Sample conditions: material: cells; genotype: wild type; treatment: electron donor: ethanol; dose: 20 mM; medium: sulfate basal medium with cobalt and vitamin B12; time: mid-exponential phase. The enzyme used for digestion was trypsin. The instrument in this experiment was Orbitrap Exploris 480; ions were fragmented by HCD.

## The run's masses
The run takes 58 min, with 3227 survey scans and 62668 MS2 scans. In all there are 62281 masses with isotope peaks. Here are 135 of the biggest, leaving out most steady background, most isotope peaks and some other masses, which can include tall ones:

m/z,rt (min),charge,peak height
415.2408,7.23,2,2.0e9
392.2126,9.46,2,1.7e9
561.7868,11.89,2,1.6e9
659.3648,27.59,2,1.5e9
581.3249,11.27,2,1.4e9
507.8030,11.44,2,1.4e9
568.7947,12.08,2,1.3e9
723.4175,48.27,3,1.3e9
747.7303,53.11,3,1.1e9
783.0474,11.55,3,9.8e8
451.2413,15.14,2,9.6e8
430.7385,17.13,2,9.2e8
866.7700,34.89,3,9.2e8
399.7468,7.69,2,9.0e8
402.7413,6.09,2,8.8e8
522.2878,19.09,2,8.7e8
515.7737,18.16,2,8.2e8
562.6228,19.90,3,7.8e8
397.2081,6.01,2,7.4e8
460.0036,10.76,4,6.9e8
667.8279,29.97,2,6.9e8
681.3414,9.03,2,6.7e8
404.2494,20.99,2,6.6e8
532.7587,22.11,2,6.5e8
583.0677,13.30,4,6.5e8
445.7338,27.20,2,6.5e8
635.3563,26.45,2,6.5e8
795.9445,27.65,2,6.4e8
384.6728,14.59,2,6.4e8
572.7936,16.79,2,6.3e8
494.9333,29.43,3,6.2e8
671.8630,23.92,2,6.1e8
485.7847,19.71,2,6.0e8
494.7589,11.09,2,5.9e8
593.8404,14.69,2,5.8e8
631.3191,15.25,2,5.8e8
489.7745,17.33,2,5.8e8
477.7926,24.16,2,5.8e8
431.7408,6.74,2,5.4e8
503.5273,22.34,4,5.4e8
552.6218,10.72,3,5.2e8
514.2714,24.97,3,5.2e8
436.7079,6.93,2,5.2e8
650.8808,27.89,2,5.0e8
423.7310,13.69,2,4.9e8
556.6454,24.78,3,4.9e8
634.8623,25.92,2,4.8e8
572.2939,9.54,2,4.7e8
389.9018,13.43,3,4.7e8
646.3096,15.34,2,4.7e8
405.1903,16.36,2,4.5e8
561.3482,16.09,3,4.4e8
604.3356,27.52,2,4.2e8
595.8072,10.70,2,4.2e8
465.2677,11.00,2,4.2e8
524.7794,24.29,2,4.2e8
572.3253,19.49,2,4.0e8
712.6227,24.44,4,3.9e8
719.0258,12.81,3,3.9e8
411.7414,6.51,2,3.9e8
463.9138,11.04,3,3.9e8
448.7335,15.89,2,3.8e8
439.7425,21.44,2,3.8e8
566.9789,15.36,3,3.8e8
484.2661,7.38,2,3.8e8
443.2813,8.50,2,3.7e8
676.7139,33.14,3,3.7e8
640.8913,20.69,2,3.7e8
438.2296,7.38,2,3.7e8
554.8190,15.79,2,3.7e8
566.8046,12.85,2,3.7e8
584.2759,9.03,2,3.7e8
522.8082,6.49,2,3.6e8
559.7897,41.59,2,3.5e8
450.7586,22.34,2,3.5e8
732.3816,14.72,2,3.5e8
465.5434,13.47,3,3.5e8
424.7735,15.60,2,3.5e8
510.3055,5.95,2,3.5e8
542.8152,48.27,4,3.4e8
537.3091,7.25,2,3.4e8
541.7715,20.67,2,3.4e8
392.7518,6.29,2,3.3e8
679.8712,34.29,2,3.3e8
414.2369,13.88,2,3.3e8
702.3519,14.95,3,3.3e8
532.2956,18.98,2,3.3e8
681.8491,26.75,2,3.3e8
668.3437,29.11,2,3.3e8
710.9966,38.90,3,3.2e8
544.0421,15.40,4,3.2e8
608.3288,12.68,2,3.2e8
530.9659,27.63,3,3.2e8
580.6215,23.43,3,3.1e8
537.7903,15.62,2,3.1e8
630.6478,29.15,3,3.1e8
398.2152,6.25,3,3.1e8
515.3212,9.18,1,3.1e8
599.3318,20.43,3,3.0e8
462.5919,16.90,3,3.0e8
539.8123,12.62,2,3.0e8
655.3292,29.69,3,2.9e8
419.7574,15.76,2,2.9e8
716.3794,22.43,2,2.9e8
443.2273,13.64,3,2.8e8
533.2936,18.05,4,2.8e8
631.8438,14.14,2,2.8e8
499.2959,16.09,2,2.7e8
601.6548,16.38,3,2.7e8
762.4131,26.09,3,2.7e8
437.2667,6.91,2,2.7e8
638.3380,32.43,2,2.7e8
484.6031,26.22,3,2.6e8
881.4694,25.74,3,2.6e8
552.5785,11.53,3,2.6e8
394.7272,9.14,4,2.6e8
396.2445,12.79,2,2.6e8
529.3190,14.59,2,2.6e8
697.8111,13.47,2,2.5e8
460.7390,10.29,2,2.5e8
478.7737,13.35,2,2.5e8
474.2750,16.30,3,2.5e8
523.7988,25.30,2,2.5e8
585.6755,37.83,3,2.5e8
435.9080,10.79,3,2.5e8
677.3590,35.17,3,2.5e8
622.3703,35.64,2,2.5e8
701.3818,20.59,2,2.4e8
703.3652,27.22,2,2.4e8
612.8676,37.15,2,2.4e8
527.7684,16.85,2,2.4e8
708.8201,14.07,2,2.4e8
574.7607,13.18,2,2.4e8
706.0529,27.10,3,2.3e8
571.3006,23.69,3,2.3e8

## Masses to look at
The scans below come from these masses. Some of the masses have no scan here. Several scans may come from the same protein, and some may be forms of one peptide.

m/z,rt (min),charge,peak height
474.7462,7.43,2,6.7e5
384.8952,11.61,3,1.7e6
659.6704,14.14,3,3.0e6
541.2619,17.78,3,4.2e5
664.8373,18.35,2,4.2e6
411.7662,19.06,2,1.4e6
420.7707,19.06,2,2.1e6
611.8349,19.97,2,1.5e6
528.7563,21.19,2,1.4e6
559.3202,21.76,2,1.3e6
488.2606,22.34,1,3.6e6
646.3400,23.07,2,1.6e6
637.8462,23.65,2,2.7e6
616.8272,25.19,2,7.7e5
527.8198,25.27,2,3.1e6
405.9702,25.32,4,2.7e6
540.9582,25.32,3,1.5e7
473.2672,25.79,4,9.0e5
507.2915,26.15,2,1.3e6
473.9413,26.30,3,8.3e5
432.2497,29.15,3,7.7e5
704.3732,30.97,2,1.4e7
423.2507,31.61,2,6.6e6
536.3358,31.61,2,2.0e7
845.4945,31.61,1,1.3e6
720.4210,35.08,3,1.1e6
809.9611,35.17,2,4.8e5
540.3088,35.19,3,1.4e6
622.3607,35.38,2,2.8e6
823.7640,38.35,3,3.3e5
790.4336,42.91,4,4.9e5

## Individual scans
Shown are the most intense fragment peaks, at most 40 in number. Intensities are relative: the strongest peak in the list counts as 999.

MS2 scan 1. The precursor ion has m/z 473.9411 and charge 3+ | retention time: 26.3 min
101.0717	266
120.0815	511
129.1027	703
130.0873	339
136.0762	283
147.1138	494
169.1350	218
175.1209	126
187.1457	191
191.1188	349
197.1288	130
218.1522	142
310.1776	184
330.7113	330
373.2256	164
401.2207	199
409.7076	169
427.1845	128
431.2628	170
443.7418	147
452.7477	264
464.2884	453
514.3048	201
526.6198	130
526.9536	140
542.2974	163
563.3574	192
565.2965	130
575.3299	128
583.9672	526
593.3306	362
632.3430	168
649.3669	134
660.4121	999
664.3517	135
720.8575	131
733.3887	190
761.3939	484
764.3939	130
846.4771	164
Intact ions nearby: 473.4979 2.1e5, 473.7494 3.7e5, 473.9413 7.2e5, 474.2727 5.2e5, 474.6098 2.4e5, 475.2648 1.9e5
Assigned peaks: 147.11 y(1) +K, 464.29 y(4) +GFI, 563.36 y(5) +V, 660.41 y(6) +P, 330.71 y(6)^2+, 575.33 b(5), 632.34 b(6) +G, 129.10 y(1)-H2O, 130.09 y(1)-NH3, 191.12 a(2), 401.22 int. PVGF, 514.30 int. PVGFI, 101.07 Imm-Q, 120.08 Imm-F
Sequence: AFKDLGQPVGFIK [99%]

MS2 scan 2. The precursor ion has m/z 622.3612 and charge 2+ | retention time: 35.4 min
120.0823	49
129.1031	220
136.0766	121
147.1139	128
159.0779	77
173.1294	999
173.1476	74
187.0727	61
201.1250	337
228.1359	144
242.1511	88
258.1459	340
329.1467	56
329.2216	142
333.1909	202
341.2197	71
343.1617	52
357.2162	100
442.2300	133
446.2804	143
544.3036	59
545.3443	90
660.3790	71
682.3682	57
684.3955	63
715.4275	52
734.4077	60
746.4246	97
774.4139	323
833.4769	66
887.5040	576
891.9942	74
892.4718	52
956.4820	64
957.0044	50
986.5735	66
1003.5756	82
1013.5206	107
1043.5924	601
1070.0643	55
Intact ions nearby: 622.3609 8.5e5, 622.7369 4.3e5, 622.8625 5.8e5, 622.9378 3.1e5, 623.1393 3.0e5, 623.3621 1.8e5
Assigned peaks: 147.11 y(1) +K, 333.19 y(2) +W, 446.28 y(3) +L, 545.34 y(4) +V, 660.38 y(5) +D, 774.41 y(6) +N, 887.50 y(7) +I, 986.57 y(8) +V, 1043.59 y(9) +G, 201.13 b(2) +SL, 258.15 b(3) +G, 357.22 b(4) +V, 129.10 y(1)-H2O, 173.13 a(2), 329.22 a(4), 228.14 int. IN, 329.15 int. NDV, 343.16 int. IND, 442.23 int. VIND
Sequence: SLGVINDVLWK [99%]

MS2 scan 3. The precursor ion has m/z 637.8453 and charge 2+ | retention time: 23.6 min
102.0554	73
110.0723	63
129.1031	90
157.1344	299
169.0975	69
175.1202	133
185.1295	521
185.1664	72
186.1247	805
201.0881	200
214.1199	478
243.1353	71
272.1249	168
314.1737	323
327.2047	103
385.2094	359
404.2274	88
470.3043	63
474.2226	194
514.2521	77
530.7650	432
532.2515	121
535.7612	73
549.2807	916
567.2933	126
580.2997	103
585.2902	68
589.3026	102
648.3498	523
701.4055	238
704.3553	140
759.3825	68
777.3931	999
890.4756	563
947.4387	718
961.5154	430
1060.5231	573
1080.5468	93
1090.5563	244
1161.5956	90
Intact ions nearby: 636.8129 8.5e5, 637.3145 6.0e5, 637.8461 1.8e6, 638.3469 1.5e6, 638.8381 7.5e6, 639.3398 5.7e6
Assigned peaks: 175.12 y(1) +R, 549.28 y(4) +PYN, 648.35 y(5) +V, 777.39 y(6) +E, 890.48 y(7) +I, 961.52 y(8) +A, 1090.56 y(9) +E, 1161.60 y(10) +A, 185.13 b(2) +LA, 314.17 b(3) +E, 385.21 b(4) +A, 532.25 y(4)-NH3, 759.38 y(6)-H2O, 157.13 a(2), 201.09 int. AE, 243.14 int. IE, 272.12 int. AEA, 102.06 Imm-E
Sequence: LAEAIEVPYNR [99%]

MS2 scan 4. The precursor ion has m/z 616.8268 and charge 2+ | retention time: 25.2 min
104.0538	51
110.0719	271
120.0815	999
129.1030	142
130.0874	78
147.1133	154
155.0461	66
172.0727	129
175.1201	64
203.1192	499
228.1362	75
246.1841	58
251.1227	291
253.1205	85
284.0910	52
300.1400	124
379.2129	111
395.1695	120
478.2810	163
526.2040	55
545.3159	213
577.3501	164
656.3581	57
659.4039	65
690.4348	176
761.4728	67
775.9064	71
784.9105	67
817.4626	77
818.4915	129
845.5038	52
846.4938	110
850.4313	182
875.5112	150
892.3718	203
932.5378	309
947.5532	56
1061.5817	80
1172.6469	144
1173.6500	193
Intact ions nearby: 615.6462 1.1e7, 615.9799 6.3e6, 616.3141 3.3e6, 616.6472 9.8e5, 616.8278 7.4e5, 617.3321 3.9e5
Assigned peaks: 175.12 y(1) +R, 379.21 y(3) +GF, 478.28 y(4) +V, 577.35 y(5) +V, 690.43 y(6) +L, 761.47 y(7) +A, 818.49 y(8) +G, 875.51 y(9) +G, 932.54 y(10) +G, 1061.58 y(11) +E, 172.07 b(2) +GN, 155.05 b(2)-NH3, 284.09 b(3)-NH3, 120.08 Imm-F
Sequence: GNEGGGALVVGFR [99%]

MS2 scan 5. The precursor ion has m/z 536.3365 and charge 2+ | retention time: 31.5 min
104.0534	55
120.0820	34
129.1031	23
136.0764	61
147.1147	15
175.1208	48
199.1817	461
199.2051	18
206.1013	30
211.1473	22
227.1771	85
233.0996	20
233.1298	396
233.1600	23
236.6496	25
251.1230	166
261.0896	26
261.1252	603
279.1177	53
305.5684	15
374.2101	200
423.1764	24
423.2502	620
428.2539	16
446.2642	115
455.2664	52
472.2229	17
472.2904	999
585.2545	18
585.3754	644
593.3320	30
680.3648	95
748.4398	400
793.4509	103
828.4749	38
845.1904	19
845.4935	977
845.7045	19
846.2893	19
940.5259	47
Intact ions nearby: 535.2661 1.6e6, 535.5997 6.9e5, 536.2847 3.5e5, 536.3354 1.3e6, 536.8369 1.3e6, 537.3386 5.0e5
Assigned peaks: 175.12 y(1) +R, 472.29 y(4) +PIS, 236.65 y(4)^2+, 585.38 y(5) +L, 748.44 y(6) +Y, 845.49 y(7) +P, 423.25 y(7)^2+, 227.18 b(2) +LI, 455.27 y(4)-NH3, 199.18 a(2), 211.15 int. IP, 233.13 int. PY-CO, 261.13 int. PY, 374.21 int. IPY, 136.08 Imm-Y
Sequence: LIPYLPISR [99%]

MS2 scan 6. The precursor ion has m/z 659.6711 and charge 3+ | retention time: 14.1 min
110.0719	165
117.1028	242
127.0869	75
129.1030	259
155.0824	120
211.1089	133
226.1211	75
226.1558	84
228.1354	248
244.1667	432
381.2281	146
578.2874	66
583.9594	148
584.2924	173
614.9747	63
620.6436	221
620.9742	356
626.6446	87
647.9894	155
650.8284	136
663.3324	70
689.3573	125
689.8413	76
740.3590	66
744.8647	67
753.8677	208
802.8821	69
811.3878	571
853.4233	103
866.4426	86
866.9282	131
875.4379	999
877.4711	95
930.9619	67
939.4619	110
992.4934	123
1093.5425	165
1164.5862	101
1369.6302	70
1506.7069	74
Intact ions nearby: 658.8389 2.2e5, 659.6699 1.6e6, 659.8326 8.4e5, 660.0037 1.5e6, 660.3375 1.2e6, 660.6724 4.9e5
Assigned peaks: 244.17 y(2) +PK, 381.23 y(3) +H, 1093.54 y(9), 689.36 y(12)^2+ +AGR, 1506.71 y(13) +E, 753.87 y(13)^2+, 811.39 y(14)^2+ +D, 875.44 y(15)^2+ +K, 583.96 y(15)^3+, 939.46 y(16)^2+ +Q, 626.64 y(16)^3+, 228.14 b(2) +VQ, 129.10 y(1)-H2O, 226.16 y(2)-H2O, 744.86 y(13)-H2O^2+, 802.88 y(14)-NH3^2+, 866.93 y(15)-NH3^2+, 930.96 y(16)-NH3^2+, 211.11 b(2)-NH3, 866.44 b(8)-H2O, 650.83 b(12)-H2O^2+, 110.07 Imm-H, 584.29 y(15)^3+ isotope
Sequence: VQKDEAGRFSLSYDHPK [99%]

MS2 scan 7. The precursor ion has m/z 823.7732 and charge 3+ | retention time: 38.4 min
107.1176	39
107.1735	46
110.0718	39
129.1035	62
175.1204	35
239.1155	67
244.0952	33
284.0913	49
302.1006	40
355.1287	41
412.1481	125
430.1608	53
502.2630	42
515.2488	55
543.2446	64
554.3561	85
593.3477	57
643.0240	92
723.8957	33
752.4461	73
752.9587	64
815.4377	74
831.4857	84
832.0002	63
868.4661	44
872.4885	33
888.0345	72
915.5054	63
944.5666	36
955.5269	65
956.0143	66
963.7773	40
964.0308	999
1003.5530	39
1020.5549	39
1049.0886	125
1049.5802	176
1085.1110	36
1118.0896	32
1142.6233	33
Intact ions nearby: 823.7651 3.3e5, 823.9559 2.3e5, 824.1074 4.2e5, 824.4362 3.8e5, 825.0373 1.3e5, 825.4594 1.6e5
Assigned peaks: 175.12 y(1) +R, 593.35 y(10)^2+, 815.44 y(14)^2+, 915.51 y(16)^2+ +SL, 964.03 y(17)^2+ +P, 1049.09 y(19)^2+ +GL, 302.10 b(3) +EGD, 430.16 b(5) +AG, 543.24 b(6) +L, 284.09 b(3)-H2O, 355.13 b(4)-H2O, 412.15 b(5)-H2O, 515.25 a(6), 244.10 int. GDA, 110.07 Imm-H
Sequence: EGDAGLPSLSELDVVRHFTALSR [90%]

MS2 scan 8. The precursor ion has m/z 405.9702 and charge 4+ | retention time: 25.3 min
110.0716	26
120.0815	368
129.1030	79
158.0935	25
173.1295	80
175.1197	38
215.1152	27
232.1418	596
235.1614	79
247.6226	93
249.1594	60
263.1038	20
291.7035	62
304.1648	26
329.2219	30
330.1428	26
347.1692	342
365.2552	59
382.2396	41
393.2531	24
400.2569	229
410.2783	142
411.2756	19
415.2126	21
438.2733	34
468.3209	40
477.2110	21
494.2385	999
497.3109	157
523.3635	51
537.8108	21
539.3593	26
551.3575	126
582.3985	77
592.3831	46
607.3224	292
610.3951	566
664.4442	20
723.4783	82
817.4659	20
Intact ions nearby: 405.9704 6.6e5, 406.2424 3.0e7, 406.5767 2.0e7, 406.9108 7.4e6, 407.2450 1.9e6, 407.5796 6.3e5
Assigned peaks: 537.81 y(9)^2+, 129.10 a(2), 110.07 Imm-H, 120.08 Imm-F
Sequence: VGDAGFDVVHLNLHK [60%]
Likely co-fragmented peptide: SLKAPLIFDGR [z=3] - 175.12 y(1), 232.14 y(2), 347.17 y(3), 400.26 b(4), 494.24 y(4), 497.31 b(5), 607.32 y(5), 610.40 b(6), 723.48 b(7)

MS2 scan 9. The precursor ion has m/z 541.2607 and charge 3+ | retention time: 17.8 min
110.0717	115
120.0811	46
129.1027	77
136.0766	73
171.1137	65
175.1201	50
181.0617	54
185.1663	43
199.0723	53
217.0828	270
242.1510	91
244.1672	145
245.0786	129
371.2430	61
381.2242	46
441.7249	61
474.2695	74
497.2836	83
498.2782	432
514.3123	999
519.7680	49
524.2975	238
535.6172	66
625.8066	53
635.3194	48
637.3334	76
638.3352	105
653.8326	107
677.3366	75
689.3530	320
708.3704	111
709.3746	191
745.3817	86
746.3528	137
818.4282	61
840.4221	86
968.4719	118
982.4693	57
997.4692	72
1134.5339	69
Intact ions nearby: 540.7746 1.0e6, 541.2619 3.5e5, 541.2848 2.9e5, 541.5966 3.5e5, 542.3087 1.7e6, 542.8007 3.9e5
Compared with scan 6, the neutral mass is about 355.23 Da lighter. Recurring here: that scan's y(2), y(3) and y(12)^2+.
Assigned peaks: 244.17 y(2) +PK, 381.22 y(3) +H, 746.35 y(6) +SYD, 653.83 y(11)^2+, 689.35 y(12)^2+ +A, 245.08 b(2) +DE, 129.10 y(1)-H2O, 217.08 a(2), 110.07 Imm-H, 120.08 Imm-F, 136.08 Imm-Y
Sequence: DEAGRFSLSYDHPK [90%]
Likely co-fragmented peptide: LGAMAYTTPR [z=2] - 171.11 b(2), 175.12 y(1), 242.15 b(3), 474.27 y(4), 637.33 y(5), 708.37 y(6)

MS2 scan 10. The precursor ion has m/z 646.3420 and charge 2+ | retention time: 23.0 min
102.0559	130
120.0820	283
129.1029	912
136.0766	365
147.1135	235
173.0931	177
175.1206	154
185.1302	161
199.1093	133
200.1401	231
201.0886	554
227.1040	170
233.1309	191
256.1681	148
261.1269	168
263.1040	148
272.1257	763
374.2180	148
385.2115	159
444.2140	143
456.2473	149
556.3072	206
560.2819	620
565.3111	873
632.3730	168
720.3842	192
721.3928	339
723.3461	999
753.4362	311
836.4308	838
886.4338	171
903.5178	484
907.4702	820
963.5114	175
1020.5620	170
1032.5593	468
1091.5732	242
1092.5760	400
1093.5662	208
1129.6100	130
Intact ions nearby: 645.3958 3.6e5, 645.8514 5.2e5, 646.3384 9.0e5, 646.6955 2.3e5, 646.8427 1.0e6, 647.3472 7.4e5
Assigned peaks: 175.12 y(1) +R, 374.22 y(4) +GAA, 560.28 y(6) +GE, 723.35 y(7) +Y, 836.43 y(8) +L, 907.47 y(9) +A, 1020.56 y(10) +L, 201.09 b(2) +AE, 272.13 b(3) +A, 385.21 b(4) +L, 456.25 b(5) +A, 173.09 a(2), 185.13 int. AL, 256.17 int. ALA, 102.06 Imm-E, 136.08 Imm-Y
Sequence: AEALALYGEGAAR [99%]

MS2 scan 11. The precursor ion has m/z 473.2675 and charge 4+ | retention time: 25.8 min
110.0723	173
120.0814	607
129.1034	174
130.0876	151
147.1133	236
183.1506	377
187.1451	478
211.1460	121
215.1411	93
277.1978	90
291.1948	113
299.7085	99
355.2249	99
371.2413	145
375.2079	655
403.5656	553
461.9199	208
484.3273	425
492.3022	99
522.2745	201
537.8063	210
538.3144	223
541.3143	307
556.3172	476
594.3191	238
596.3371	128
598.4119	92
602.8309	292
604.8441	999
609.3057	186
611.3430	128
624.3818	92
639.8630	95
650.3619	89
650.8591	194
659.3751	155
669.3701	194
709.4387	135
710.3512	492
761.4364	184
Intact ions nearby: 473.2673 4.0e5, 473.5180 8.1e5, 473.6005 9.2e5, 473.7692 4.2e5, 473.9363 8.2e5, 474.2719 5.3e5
Assigned peaks: 147.11 y(1) +K, 624.38 y(5), 761.44 y(6) +H, 537.81 y(9)^2+ +DVV, 611.34 y(10)^2+ +F, 639.86 y(11)^2+ +G, 541.31 b(5), 669.37 b(7) +AG, 129.10 y(1)-H2O, 130.09 y(1)-NH3, 602.83 y(10)-NH3^2+, 110.07 Imm-H, 120.08 Imm-F
Sequence: LRVGDAGFDVVHLNLHK [90%]
Likely co-fragmented peptide: TLRLPQTSFPMK [z=3] - 215.14 b(2), 371.24 b(3), 375.21 y(3), 484.33 b(4), 522.27 y(4), 609.31 y(5), 709.44 b(6)

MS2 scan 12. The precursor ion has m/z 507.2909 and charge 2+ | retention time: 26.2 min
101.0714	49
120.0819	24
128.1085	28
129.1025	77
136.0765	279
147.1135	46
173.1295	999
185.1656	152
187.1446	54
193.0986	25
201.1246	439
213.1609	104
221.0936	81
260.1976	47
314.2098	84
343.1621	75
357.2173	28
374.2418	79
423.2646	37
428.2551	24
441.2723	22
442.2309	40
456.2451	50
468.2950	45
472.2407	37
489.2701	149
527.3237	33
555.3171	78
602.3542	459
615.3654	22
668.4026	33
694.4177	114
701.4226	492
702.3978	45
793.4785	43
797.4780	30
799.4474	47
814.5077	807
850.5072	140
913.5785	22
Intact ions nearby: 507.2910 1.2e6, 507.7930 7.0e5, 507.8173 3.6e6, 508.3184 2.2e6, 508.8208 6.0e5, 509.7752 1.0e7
Assigned peaks: 147.11 y(1) +K, 260.20 y(2) +L, 423.26 y(3) +Y, 694.42 y(6) +GTL, 793.48 y(7) +V, 850.51 y(8) +G, 221.09 b(2) +YG, 129.10 y(1)-H2O, 193.10 a(2), 136.08 Imm-Y
Sequence: YGVGTLYLK [90%]
Likely co-fragmented peptide: TVIVLDNLK [z=2] - 201.12 b(2), 314.21 b(3), 374.24 y(3), 489.27 y(4), 602.35 y(5), 701.42 y(6), 814.51 y(7), 913.58 y(8)

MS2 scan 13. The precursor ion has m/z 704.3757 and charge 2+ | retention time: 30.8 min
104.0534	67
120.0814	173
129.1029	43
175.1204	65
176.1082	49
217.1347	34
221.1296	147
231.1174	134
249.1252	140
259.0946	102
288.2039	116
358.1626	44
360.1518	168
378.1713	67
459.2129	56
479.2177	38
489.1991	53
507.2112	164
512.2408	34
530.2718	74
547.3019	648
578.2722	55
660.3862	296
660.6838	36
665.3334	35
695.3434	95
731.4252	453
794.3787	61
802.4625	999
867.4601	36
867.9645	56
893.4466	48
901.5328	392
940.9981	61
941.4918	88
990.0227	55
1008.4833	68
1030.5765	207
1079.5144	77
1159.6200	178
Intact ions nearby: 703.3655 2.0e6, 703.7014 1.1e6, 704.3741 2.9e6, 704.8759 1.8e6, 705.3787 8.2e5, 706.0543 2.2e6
Assigned peaks: 175.12 y(1) +R, 547.30 y(5), 660.39 y(6) +L, 731.43 y(7) +A, 802.46 y(8) +A, 901.53 y(9) +V, 1030.58 y(10) +E, 1159.62 y(11) +E, 249.13 b(2) +FT, 378.17 b(3) +E, 507.21 b(4) +E, 530.27 y(5)-NH3, 231.12 b(2)-H2O, 489.20 b(4)-H2O, 221.13 a(2), 479.22 a(4), 259.09 int. EE, 358.16 int. EEV, 459.21 int. TEEV, 120.08 Imm-F
Sequence: FTEEVAALPGFAR [90%]

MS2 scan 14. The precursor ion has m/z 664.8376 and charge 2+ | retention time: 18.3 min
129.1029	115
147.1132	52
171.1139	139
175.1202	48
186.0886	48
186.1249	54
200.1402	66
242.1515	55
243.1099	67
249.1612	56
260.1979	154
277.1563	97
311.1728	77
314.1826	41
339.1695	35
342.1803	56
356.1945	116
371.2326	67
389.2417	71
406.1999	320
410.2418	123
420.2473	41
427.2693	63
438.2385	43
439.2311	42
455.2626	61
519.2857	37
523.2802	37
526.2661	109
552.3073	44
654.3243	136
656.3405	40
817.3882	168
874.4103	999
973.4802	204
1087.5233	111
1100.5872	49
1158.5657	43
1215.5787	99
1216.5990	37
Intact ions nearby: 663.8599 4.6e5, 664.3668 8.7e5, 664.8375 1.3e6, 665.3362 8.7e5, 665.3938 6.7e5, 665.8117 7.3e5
Assigned peaks: 175.12 y(1) +R, 439.23 y(3) +YT, 526.27 y(4) +S, 654.32 y(5) +Q, 817.39 y(6) +Y, 874.41 y(7) +G, 973.48 y(8) +V, 1087.52 y(9) +N, 1158.57 y(10) +A, 1215.58 y(11) +G, 171.11 b(2) +LG, 242.15 b(3) +A, 356.19 b(4) +N, 455.26 b(5) +V, 339.17 b(4)-NH3, 438.24 b(5)-NH3, 427.27 a(5), 186.09 int. AN, 243.11 int. GAN, 342.18 int. GANV
Sequence: LGANVGYQSYTR [99%]

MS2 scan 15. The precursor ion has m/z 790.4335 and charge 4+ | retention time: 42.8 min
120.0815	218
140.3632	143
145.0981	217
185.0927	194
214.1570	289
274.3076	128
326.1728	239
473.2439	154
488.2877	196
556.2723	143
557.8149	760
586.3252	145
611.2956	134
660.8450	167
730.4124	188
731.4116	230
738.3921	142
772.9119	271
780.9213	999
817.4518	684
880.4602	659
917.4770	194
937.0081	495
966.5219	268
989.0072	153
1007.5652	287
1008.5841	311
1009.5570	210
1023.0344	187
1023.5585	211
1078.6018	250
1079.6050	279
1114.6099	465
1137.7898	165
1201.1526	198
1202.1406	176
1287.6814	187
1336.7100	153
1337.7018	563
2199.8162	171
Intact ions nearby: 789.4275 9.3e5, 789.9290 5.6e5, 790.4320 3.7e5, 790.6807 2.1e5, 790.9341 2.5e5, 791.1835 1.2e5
Assigned peaks: 488.29 y(4), 730.41 y(6) +EL, 817.45 y(7) +S, 1114.61 y(10) +PSL, 557.81 y(10)^2+, 1201.15 y(22)^2+, 966.52 b(18)^2+, 1023.03 b(19)^2+ +L, 1079.61 y(20)-H2O^2+, 145.10 a(2), 326.17 int. PID, 473.24 int. PIDF, 586.33 int. PIDFI, 120.08 Imm-F
Sequence: TAPIDFIPQHLLREGDAGLPSLSELDVVR [60%]

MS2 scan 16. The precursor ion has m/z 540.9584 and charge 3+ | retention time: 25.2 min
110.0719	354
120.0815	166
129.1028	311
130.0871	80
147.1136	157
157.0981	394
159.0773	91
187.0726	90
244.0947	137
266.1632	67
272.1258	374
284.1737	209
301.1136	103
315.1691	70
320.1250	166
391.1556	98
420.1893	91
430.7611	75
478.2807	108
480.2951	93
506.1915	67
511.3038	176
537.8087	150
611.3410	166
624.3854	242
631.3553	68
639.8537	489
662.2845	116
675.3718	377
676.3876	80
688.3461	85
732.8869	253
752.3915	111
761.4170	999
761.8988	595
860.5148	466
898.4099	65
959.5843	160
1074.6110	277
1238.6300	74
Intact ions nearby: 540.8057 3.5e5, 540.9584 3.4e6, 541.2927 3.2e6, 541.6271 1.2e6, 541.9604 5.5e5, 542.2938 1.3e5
Compared with scan 11, the neutral mass is about 269.19 Da lighter. Recurring here: scan 11's y(1), y(5), y(9)^2+, y(10)^2+ and y(11)^2+. Moved by the same mass: that scan's b(5) to 272.13 (b(3) here).
Assigned peaks: 147.11 y(1) +K, 284.17 y(2) +H, 511.30 y(4) +NL, 624.39 y(5) +L, 860.51 y(7) +VH, 430.76 y(7)^2+, 959.58 y(8) +V, 480.30 y(8)^2+, 1074.61 y(9) +D, 537.81 y(9)^2+, 611.34 y(10)^2+ +F, 639.85 y(11)^2+ +G, 675.37 y(12)^2+ +A, 732.89 y(13)^2+ +D, 157.10 b(2) +VG, 272.13 b(3) +D, 662.28 b(7), 130.09 y(1)-NH3, 266.16 y(2)-H2O, 752.39 y(14)-H2O^2+, 129.10 a(2), 159.08 int. DA-CO, 187.07 int. DA, 244.09 int. GDA, 301.11 int. GDAG, 320.13 int. GFD, 478.28 int. HLNL, 110.07 Imm-H, 120.08 Imm-F
Sequence: VGDAGFDVVHLNLHK [99%]

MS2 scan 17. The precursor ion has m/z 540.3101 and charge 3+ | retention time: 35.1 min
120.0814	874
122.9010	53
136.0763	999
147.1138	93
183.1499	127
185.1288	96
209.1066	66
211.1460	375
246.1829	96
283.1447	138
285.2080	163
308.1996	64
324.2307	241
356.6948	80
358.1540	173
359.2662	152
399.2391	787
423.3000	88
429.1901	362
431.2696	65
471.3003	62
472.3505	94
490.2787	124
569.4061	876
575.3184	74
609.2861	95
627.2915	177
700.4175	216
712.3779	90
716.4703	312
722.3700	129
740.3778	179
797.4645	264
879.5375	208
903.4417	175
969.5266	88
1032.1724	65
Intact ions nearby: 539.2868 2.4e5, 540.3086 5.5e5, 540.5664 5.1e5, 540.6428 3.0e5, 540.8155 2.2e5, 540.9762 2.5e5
Assigned peaks: 147.11 y(1) +K, 246.18 y(2) +V, 359.27 y(3) +I, 472.35 y(4) +L, 569.41 y(5) +P, 285.21 y(5)^2+, 716.47 y(6) +F, 879.54 y(7) +Y, 358.15 b(3) +GYH, 429.19 b(4) +A, 627.29 b(6) +PT, 740.38 b(7) +I, 903.44 b(8) +Y, 609.29 b(6)-H2O, 722.37 b(7)-H2O, 712.38 a(7), 183.15 int. PL-CO, 209.11 int. HA, 211.15 int. PL, 324.23 int. PLI, 423.30 int. PLIV, 471.30 int. FPLI, 120.08 Imm-F, 136.08 Imm-Y
Sequence: GYHAPTIYFPLIVK [99%]

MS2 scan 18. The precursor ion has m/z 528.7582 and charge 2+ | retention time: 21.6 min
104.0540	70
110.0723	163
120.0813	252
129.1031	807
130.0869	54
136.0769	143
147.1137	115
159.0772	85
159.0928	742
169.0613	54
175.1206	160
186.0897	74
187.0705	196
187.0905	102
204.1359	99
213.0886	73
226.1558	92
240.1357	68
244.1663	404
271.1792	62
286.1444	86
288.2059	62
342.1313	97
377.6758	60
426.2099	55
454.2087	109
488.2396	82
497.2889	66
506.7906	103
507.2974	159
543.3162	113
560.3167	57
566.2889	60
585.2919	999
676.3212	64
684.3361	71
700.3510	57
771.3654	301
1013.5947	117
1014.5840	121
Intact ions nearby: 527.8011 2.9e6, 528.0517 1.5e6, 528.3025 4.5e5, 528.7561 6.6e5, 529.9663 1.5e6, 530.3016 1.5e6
Assigned peaks: 147.11 y(1) +K, 244.17 y(2) +P, 488.24 y(4) +DE, 585.29 y(5) +P, 771.37 y(6) +W, 187.07 b(2) +EG, 286.14 b(3) +V, 129.10 y(1)-H2O, 130.09 y(1)-NH3, 226.16 y(2)-H2O, 377.68 y(6)-NH3^2+, 169.06 b(2)-H2O, 454.21 b(4)-H2O, 159.08 a(2), 213.09 int. PD, 342.13 int. PDE, 159.09 Imm-W
Sequence: EGVWPDEPK [99%]

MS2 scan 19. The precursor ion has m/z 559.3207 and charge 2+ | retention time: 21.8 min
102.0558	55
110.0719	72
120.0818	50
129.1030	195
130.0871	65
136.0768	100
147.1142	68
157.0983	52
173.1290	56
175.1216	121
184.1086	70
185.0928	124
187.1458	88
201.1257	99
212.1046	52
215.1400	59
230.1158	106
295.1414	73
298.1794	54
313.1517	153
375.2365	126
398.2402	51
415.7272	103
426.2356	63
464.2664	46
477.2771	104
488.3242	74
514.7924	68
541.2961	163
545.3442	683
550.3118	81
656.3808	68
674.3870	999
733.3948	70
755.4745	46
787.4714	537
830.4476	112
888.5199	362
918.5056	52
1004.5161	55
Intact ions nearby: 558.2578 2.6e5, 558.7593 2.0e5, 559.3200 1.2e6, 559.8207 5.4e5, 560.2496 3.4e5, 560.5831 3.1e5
Assigned peaks: 175.12 y(1) +R, 375.24 y(3) +TV, 488.32 y(4) +I, 545.34 y(5) +G, 674.39 y(6) +E, 787.47 y(7) +L, 888.52 y(8) +T, 230.12 b(3) +AGT, 656.38 y(6)-H2O, 514.79 y(10)-H2O^2+, 212.10 b(3)-H2O, 313.15 b(4)-H2O, 426.24 b(5)-H2O, 550.31 p-H2O^2+, 173.13 int. TV-CO, 187.15 int. TL-CO, 201.13 int. TV, 215.14 int. TL, 102.06 Imm-E
Sequence: AGTTLEGITVR [99%]

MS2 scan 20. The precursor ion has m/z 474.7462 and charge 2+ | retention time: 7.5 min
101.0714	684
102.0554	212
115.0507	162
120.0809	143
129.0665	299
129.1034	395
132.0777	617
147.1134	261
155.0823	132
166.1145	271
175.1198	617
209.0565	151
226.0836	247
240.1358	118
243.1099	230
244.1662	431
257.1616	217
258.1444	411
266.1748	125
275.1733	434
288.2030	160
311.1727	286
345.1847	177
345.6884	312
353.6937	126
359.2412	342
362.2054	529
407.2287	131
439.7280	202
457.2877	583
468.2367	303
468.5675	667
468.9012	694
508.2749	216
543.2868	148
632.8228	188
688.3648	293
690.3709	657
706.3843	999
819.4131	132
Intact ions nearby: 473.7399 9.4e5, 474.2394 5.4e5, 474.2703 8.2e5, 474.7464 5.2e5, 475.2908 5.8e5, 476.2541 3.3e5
Assigned peaks: 147.11 y(1) +K, 244.17 y(2) +P, 407.23 y(3) +Y, 508.27 y(4) +T, 706.38 y(6) +PT, 353.69 y(6)^2+, 243.11 b(2) +NQ, 129.10 y(1)-H2O, 688.36 y(6)-H2O, 345.18 y(6)-NH3^2+, 226.08 b(2)-NH3, 101.07 Imm-Q
Sequence: NQPTTYPK [99%]

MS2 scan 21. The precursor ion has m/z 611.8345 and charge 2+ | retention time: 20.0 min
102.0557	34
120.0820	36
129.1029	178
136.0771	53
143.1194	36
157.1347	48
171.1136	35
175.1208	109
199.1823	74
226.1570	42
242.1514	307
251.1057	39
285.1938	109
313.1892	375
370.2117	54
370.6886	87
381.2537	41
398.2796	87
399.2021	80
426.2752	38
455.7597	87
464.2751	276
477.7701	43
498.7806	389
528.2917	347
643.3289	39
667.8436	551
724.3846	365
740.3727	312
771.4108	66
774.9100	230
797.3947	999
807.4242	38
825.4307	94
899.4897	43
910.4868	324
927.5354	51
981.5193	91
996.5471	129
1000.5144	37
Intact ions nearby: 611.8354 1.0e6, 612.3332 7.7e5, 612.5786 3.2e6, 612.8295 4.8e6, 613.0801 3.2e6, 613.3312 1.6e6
Assigned peaks: 175.12 y(1) +R, 528.29 y(5), 740.37 y(7) +PD, 370.69 y(7)^2+, 797.39 y(8) +G, 399.20 y(8)^2+, 910.49 y(9) +I, 981.52 y(10) +A, 242.15 b(3) +AGL, 313.19 b(4) +A, 426.28 b(5) +I, 285.19 a(4), 398.28 a(5), 143.12 int. GL-CO, 171.11 int. GL
Sequence: AGLAIGPDGPQAR [99%]

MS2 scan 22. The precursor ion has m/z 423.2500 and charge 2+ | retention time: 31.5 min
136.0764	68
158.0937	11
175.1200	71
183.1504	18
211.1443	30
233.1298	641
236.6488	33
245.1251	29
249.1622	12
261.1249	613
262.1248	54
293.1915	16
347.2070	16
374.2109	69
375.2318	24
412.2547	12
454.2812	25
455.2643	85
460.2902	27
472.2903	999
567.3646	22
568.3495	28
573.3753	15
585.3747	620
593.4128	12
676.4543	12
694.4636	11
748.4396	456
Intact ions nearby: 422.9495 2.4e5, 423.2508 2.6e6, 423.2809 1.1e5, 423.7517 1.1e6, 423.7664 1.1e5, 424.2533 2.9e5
Relative to scan 5, this peptide measures about 226.17 Da lighter. The two peak together, so the shorter may have broken off the longer in the ion source. Recurring here: that scan's y(1), y(4), y(4)^2+, y(5) and y(6).
Assigned peaks: 175.12 y(1) +R, 472.29 y(4) +PIS, 236.65 y(4)^2+, 585.37 y(5) +L, 293.19 y(5)^2+, 748.44 y(6) +Y, 261.12 b(2) +PY, 374.21 b(3) +L, 158.09 y(1)-NH3, 245.13 y(2)-NH3, 454.28 y(4)-H2O, 455.26 y(4)-NH3, 567.36 y(5)-H2O, 568.35 y(5)-NH3, 233.13 a(2), 183.15 int. LP-CO, 211.14 int. LP, 136.08 Imm-Y
Sequence: PYLPISR [99%]

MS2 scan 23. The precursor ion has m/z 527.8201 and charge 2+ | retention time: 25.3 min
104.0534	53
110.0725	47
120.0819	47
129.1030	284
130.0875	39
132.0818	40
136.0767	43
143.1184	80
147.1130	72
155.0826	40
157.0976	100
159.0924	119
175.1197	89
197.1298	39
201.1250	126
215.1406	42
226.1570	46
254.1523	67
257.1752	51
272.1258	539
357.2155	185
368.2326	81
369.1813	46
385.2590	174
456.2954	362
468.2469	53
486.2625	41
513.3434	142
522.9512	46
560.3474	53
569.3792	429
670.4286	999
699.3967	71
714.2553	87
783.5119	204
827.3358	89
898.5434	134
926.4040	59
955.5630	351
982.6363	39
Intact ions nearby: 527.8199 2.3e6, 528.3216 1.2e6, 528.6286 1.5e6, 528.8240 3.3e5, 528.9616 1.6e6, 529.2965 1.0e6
Assigned peaks: 175.12 y(1) +R, 385.26 y(3) +PI, 456.30 y(4) +A, 569.38 y(5) +L, 670.43 y(6) +T, 783.51 y(7) +I, 898.54 y(8) +D, 955.56 y(9) +G, 157.10 b(2) +VG, 272.13 b(3) +D, 486.26 b(5) +IT, 368.23 y(3)-NH3, 468.25 b(5)-H2O, 129.10 a(2), 197.13 int. IT-H2O, 215.14 int. IT
Sequence: VGDITLAPIR [99%]

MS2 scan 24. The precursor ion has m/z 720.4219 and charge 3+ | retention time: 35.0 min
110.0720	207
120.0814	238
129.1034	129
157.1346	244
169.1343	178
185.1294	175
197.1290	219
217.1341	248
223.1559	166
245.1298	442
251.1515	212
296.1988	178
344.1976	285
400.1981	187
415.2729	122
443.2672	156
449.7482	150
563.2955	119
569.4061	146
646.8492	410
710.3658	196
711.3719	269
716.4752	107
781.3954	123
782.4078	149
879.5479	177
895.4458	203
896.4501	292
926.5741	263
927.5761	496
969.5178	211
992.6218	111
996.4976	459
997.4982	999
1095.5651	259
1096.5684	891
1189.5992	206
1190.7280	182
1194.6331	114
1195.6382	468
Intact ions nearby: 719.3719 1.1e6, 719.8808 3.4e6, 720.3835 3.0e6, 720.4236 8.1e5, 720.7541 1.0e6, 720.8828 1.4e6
Against scan 17, this peptide measures about 540.34 Da heavier. Recurring here: that scan's y(5), y(6) and y(7). Shifted by that mass: that scan's b(4) to 969.52 (b(9) here).
Assigned peaks: 569.41 y(5), 716.48 y(6) +F, 879.55 y(7) +Y, 992.62 y(8) +I, 1190.73 y(10) +PT, 185.13 b(2) +AL, 449.75 b(8)^2+, 969.52 b(9) +A, 129.10 y(1)-H2O, 157.13 a(2), 110.07 Imm-H, 120.08 Imm-F
Sequence: ALLDKGYHAPTIYFPLIVK [90%]
Likely co-fragmented peptide: FPVVTNAFGSFPR [z=2] - 245.13 b(2), 344.20 b(3), 443.27 b(4), 563.30 y(5), 710.37 y(6), 895.45 y(8), 996.50 y(9), 1095.57 y(10), 1194.63 y(11)

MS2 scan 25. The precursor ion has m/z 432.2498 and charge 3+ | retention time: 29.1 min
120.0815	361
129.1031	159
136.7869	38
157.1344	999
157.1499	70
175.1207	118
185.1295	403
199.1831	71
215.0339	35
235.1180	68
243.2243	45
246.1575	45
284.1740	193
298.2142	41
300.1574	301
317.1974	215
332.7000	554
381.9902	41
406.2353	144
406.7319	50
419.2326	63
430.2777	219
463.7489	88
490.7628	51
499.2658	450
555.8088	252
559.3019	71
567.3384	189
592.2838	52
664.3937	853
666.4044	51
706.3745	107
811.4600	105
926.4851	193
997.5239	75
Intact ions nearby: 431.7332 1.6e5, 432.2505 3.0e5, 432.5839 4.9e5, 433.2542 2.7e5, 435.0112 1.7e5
Assigned peaks: 175.12 y(1) +R, 246.16 y(2) +A, 317.20 y(3) +A, 430.28 y(4) +L, 567.34 y(5) +H, 284.17 y(5)^2+, 664.39 y(6) +P, 332.70 y(6)^2+, 811.46 y(7) +F, 406.24 y(7)^2+, 926.49 y(8) +D, 463.75 y(8)^2+, 997.52 y(9) +A, 499.27 y(9)^2+, 555.81 y(10)^2+ +L, 185.13 b(2) +AL, 298.21 b(3) +L, 157.13 a(2), 235.12 int. PH, 300.16 int. LAD, 120.08 Imm-F
Sequence: ALLADFPHLAAR [99%]

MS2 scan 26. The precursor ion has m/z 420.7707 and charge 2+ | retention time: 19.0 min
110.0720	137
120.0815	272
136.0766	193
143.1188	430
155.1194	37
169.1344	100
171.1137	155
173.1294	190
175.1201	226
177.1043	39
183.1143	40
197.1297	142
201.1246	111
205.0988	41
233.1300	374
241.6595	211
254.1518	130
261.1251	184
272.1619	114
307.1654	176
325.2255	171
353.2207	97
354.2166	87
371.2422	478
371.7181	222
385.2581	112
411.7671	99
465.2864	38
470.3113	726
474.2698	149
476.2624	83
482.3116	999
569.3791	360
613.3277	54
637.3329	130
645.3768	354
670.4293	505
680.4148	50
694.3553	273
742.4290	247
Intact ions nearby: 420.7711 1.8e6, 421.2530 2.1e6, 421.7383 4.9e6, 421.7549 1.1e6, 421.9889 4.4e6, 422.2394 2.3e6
Assigned peaks: 175.12 y(1) +R, 371.24 y(3) +PV, 470.31 y(4) +V, 569.38 y(5) +V, 670.43 y(6) +T, 171.11 b(2) +GL, 272.16 b(3) +T, 354.22 y(3)-NH3, 254.15 b(3)-H2O, 353.22 b(4)-H2O, 143.12 a(2), 411.77 p-H2O^2+
Sequence: GLTVVPVR [99%]
Likely co-fragmented peptide: VPYPPLR [z=2] - 197.13 b(2), 385.26 y(3), 482.31 y(4), 645.38 y(5), 742.43 y(6)

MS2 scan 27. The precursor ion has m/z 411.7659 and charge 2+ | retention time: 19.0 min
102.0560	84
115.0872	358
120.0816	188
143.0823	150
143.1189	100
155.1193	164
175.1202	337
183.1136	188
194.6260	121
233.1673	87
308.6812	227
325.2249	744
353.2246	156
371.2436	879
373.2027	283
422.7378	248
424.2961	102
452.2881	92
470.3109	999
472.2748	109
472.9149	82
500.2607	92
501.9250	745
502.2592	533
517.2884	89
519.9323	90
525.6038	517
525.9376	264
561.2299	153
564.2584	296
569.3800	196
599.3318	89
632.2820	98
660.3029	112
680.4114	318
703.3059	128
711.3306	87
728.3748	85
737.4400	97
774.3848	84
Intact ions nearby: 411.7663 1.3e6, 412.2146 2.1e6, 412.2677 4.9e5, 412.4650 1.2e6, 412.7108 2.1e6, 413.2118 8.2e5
Relative to scan 26, this peptide measures about 18.01 Da lighter. Shared peaks include scan 26's y(1), y(3), y(4) and y(5).
Assigned peaks: 175.12 y(1) +R, 371.24 y(3) +PV, 470.31 y(4) +V, 569.38 y(5) +V, 353.22 b(4), 452.29 b(5) +V, 143.12 a(2), 325.22 a(4), 424.30 a(5)
Sequence: GLT(-h2o)VVPVR [85%]

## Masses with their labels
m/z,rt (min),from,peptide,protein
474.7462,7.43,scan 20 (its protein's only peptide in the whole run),NQPTTYPK,Thiamine biosynthesis protein ThiS (A0A4P6HLZ4) (rests on one peptide)
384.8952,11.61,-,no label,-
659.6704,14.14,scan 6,VQKDEAGRFSLSYDHPK,glycine dehydrogenase (aminomethyl-transferring) (A0A4P6HNV1)
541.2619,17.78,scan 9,DEAGRFSLSYDHPK,glycine dehydrogenase (aminomethyl-transferring) (A0A4P6HNV1)
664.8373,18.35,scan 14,LGANVGYQSYTR,DUF1134 domain-containing protein (A0A4P6HHC2)
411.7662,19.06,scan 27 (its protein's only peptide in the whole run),GLT(-h2o)VVPVR,smpB (rests on one peptide)
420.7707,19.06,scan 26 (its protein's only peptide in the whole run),GLTVVPVR,smpB (rests on one peptide)
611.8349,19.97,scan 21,AGLAIGPDGPQAR,Methyltransferase type 11 domain-containing protein (A0A4P6HSC7)
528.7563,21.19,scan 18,EGVWPDEPK,glycine dehydrogenase (aminomethyl-transferring) (A0A4P6HNV1)
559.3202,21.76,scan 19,AGTTLEGITVR,Methyltransferase type 11 domain-containing protein (A0A4P6HSC7)
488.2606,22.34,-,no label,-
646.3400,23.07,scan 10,AEALALYGEGAAR,Glycosyl transferase (A0A4P6HQA1)
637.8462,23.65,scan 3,LAEAIEVPYNR,glycine dehydrogenase (aminomethyl-transferring) (A0A4P6HNV1)
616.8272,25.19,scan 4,GNEGGGALVVGFR,DUF1134 domain-containing protein (A0A4P6HHC2)
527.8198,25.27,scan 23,VGDITLAPIR,DUF1134 domain-containing protein (A0A4P6HHC2)
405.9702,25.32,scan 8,VGDAGFDVVHLNLHK (uncertain),"glycine dehydrogenase (aminomethyl-transferring) (A0A4P6HNV1), if the peptide is right"
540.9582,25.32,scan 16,VGDAGFDVVHLNLHK,glycine dehydrogenase (aminomethyl-transferring) (A0A4P6HNV1)
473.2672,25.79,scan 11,LRVGDAGFDVVHLNLHK,glycine dehydrogenase (aminomethyl-transferring) (A0A4P6HNV1)
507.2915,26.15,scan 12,YGVGTLYLK,DUF1134 domain-containing protein (A0A4P6HHC2)
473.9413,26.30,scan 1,AFKDLGQPVGFIK,DUF1134 domain-containing protein (A0A4P6HHC2)
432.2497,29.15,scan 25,ALLADFPHLAAR,Methyltransferase type 11 domain-containing protein (A0A4P6HSC7)
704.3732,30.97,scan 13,FTEEVAALPGFAR,glycine dehydrogenase (aminomethyl-transferring) (A0A4P6HNV1)
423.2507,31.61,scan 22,PYLPISR,glycine dehydrogenase (aminomethyl-transferring) (A0A4P6HNV1)
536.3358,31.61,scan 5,LIPYLPISR,glycine dehydrogenase (aminomethyl-transferring) (A0A4P6HNV1)
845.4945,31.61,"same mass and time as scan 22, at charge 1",PYLPISR,glycine dehydrogenase (aminomethyl-transferring) (A0A4P6HNV1)
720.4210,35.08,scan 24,ALLDKGYHAPTIYFPLIVK,glycine dehydrogenase (aminomethyl-transferring) (A0A4P6HNV1)
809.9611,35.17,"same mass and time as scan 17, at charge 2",GYHAPTIYFPLIVK,glycine dehydrogenase (aminomethyl-transferring) (A0A4P6HNV1)
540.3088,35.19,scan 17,GYHAPTIYFPLIVK,glycine dehydrogenase (aminomethyl-transferring) (A0A4P6HNV1)
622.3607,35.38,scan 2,SLGVINDVLWK,Glycosyl transferase (A0A4P6HQA1)
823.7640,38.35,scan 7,EGDAGLPSLSELDVVRHFTALSR,glycine dehydrogenase (aminomethyl-transferring) (A0A4P6HNV1)
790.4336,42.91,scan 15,TAPIDFIPQHLLREGDAGLPSLSELDVVR (uncertain),"glycine dehydrogenase (aminomethyl-transferring) (A0A4P6HNV1), if the peptide is right"

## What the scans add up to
- Scans 1, 4, 12, 14 and 23: 5 peptides of DUF1134 domain-containing protein (C3Y92_00190, A0A4P6HHC2, Solidesulfovibrio carbinolicus). These scans cover residues 195-229, 291-300 and 307-318 of its 325 residues.
- Scans 2 and 10: 2 peptides of Glycosyl transferase (C3Y92_12105, A0A4P6HQA1, Solidesulfovibrio carbinolicus). These scans cover residues 107-117 and 154-166 of its 662 residues.
- Scans 3, 5, 6, 7, 9, 11, 13, 16, 17, 18, 22 and 24: 12 peptides of glycine dehydrogenase (aminomethyl-transferring) (C3Y92_06230, A0A4P6HNV1, Solidesulfovibrio carbinolicus). These scans cover residues 13-21, 35-57, 80-92, 252-268, 290-315, 363-373 and 400-418 of its 482 residues. Scans 8 and 15 may belong here too.
- Scans 19, 21 and 25: 3 peptides of Methyltransferase type 11 domain-containing protein (C3Y92_20295, A0A4P6HSC7, Solidesulfovibrio carbinolicus). These scans cover residues 245-269 and 375-385 of its 446 residues.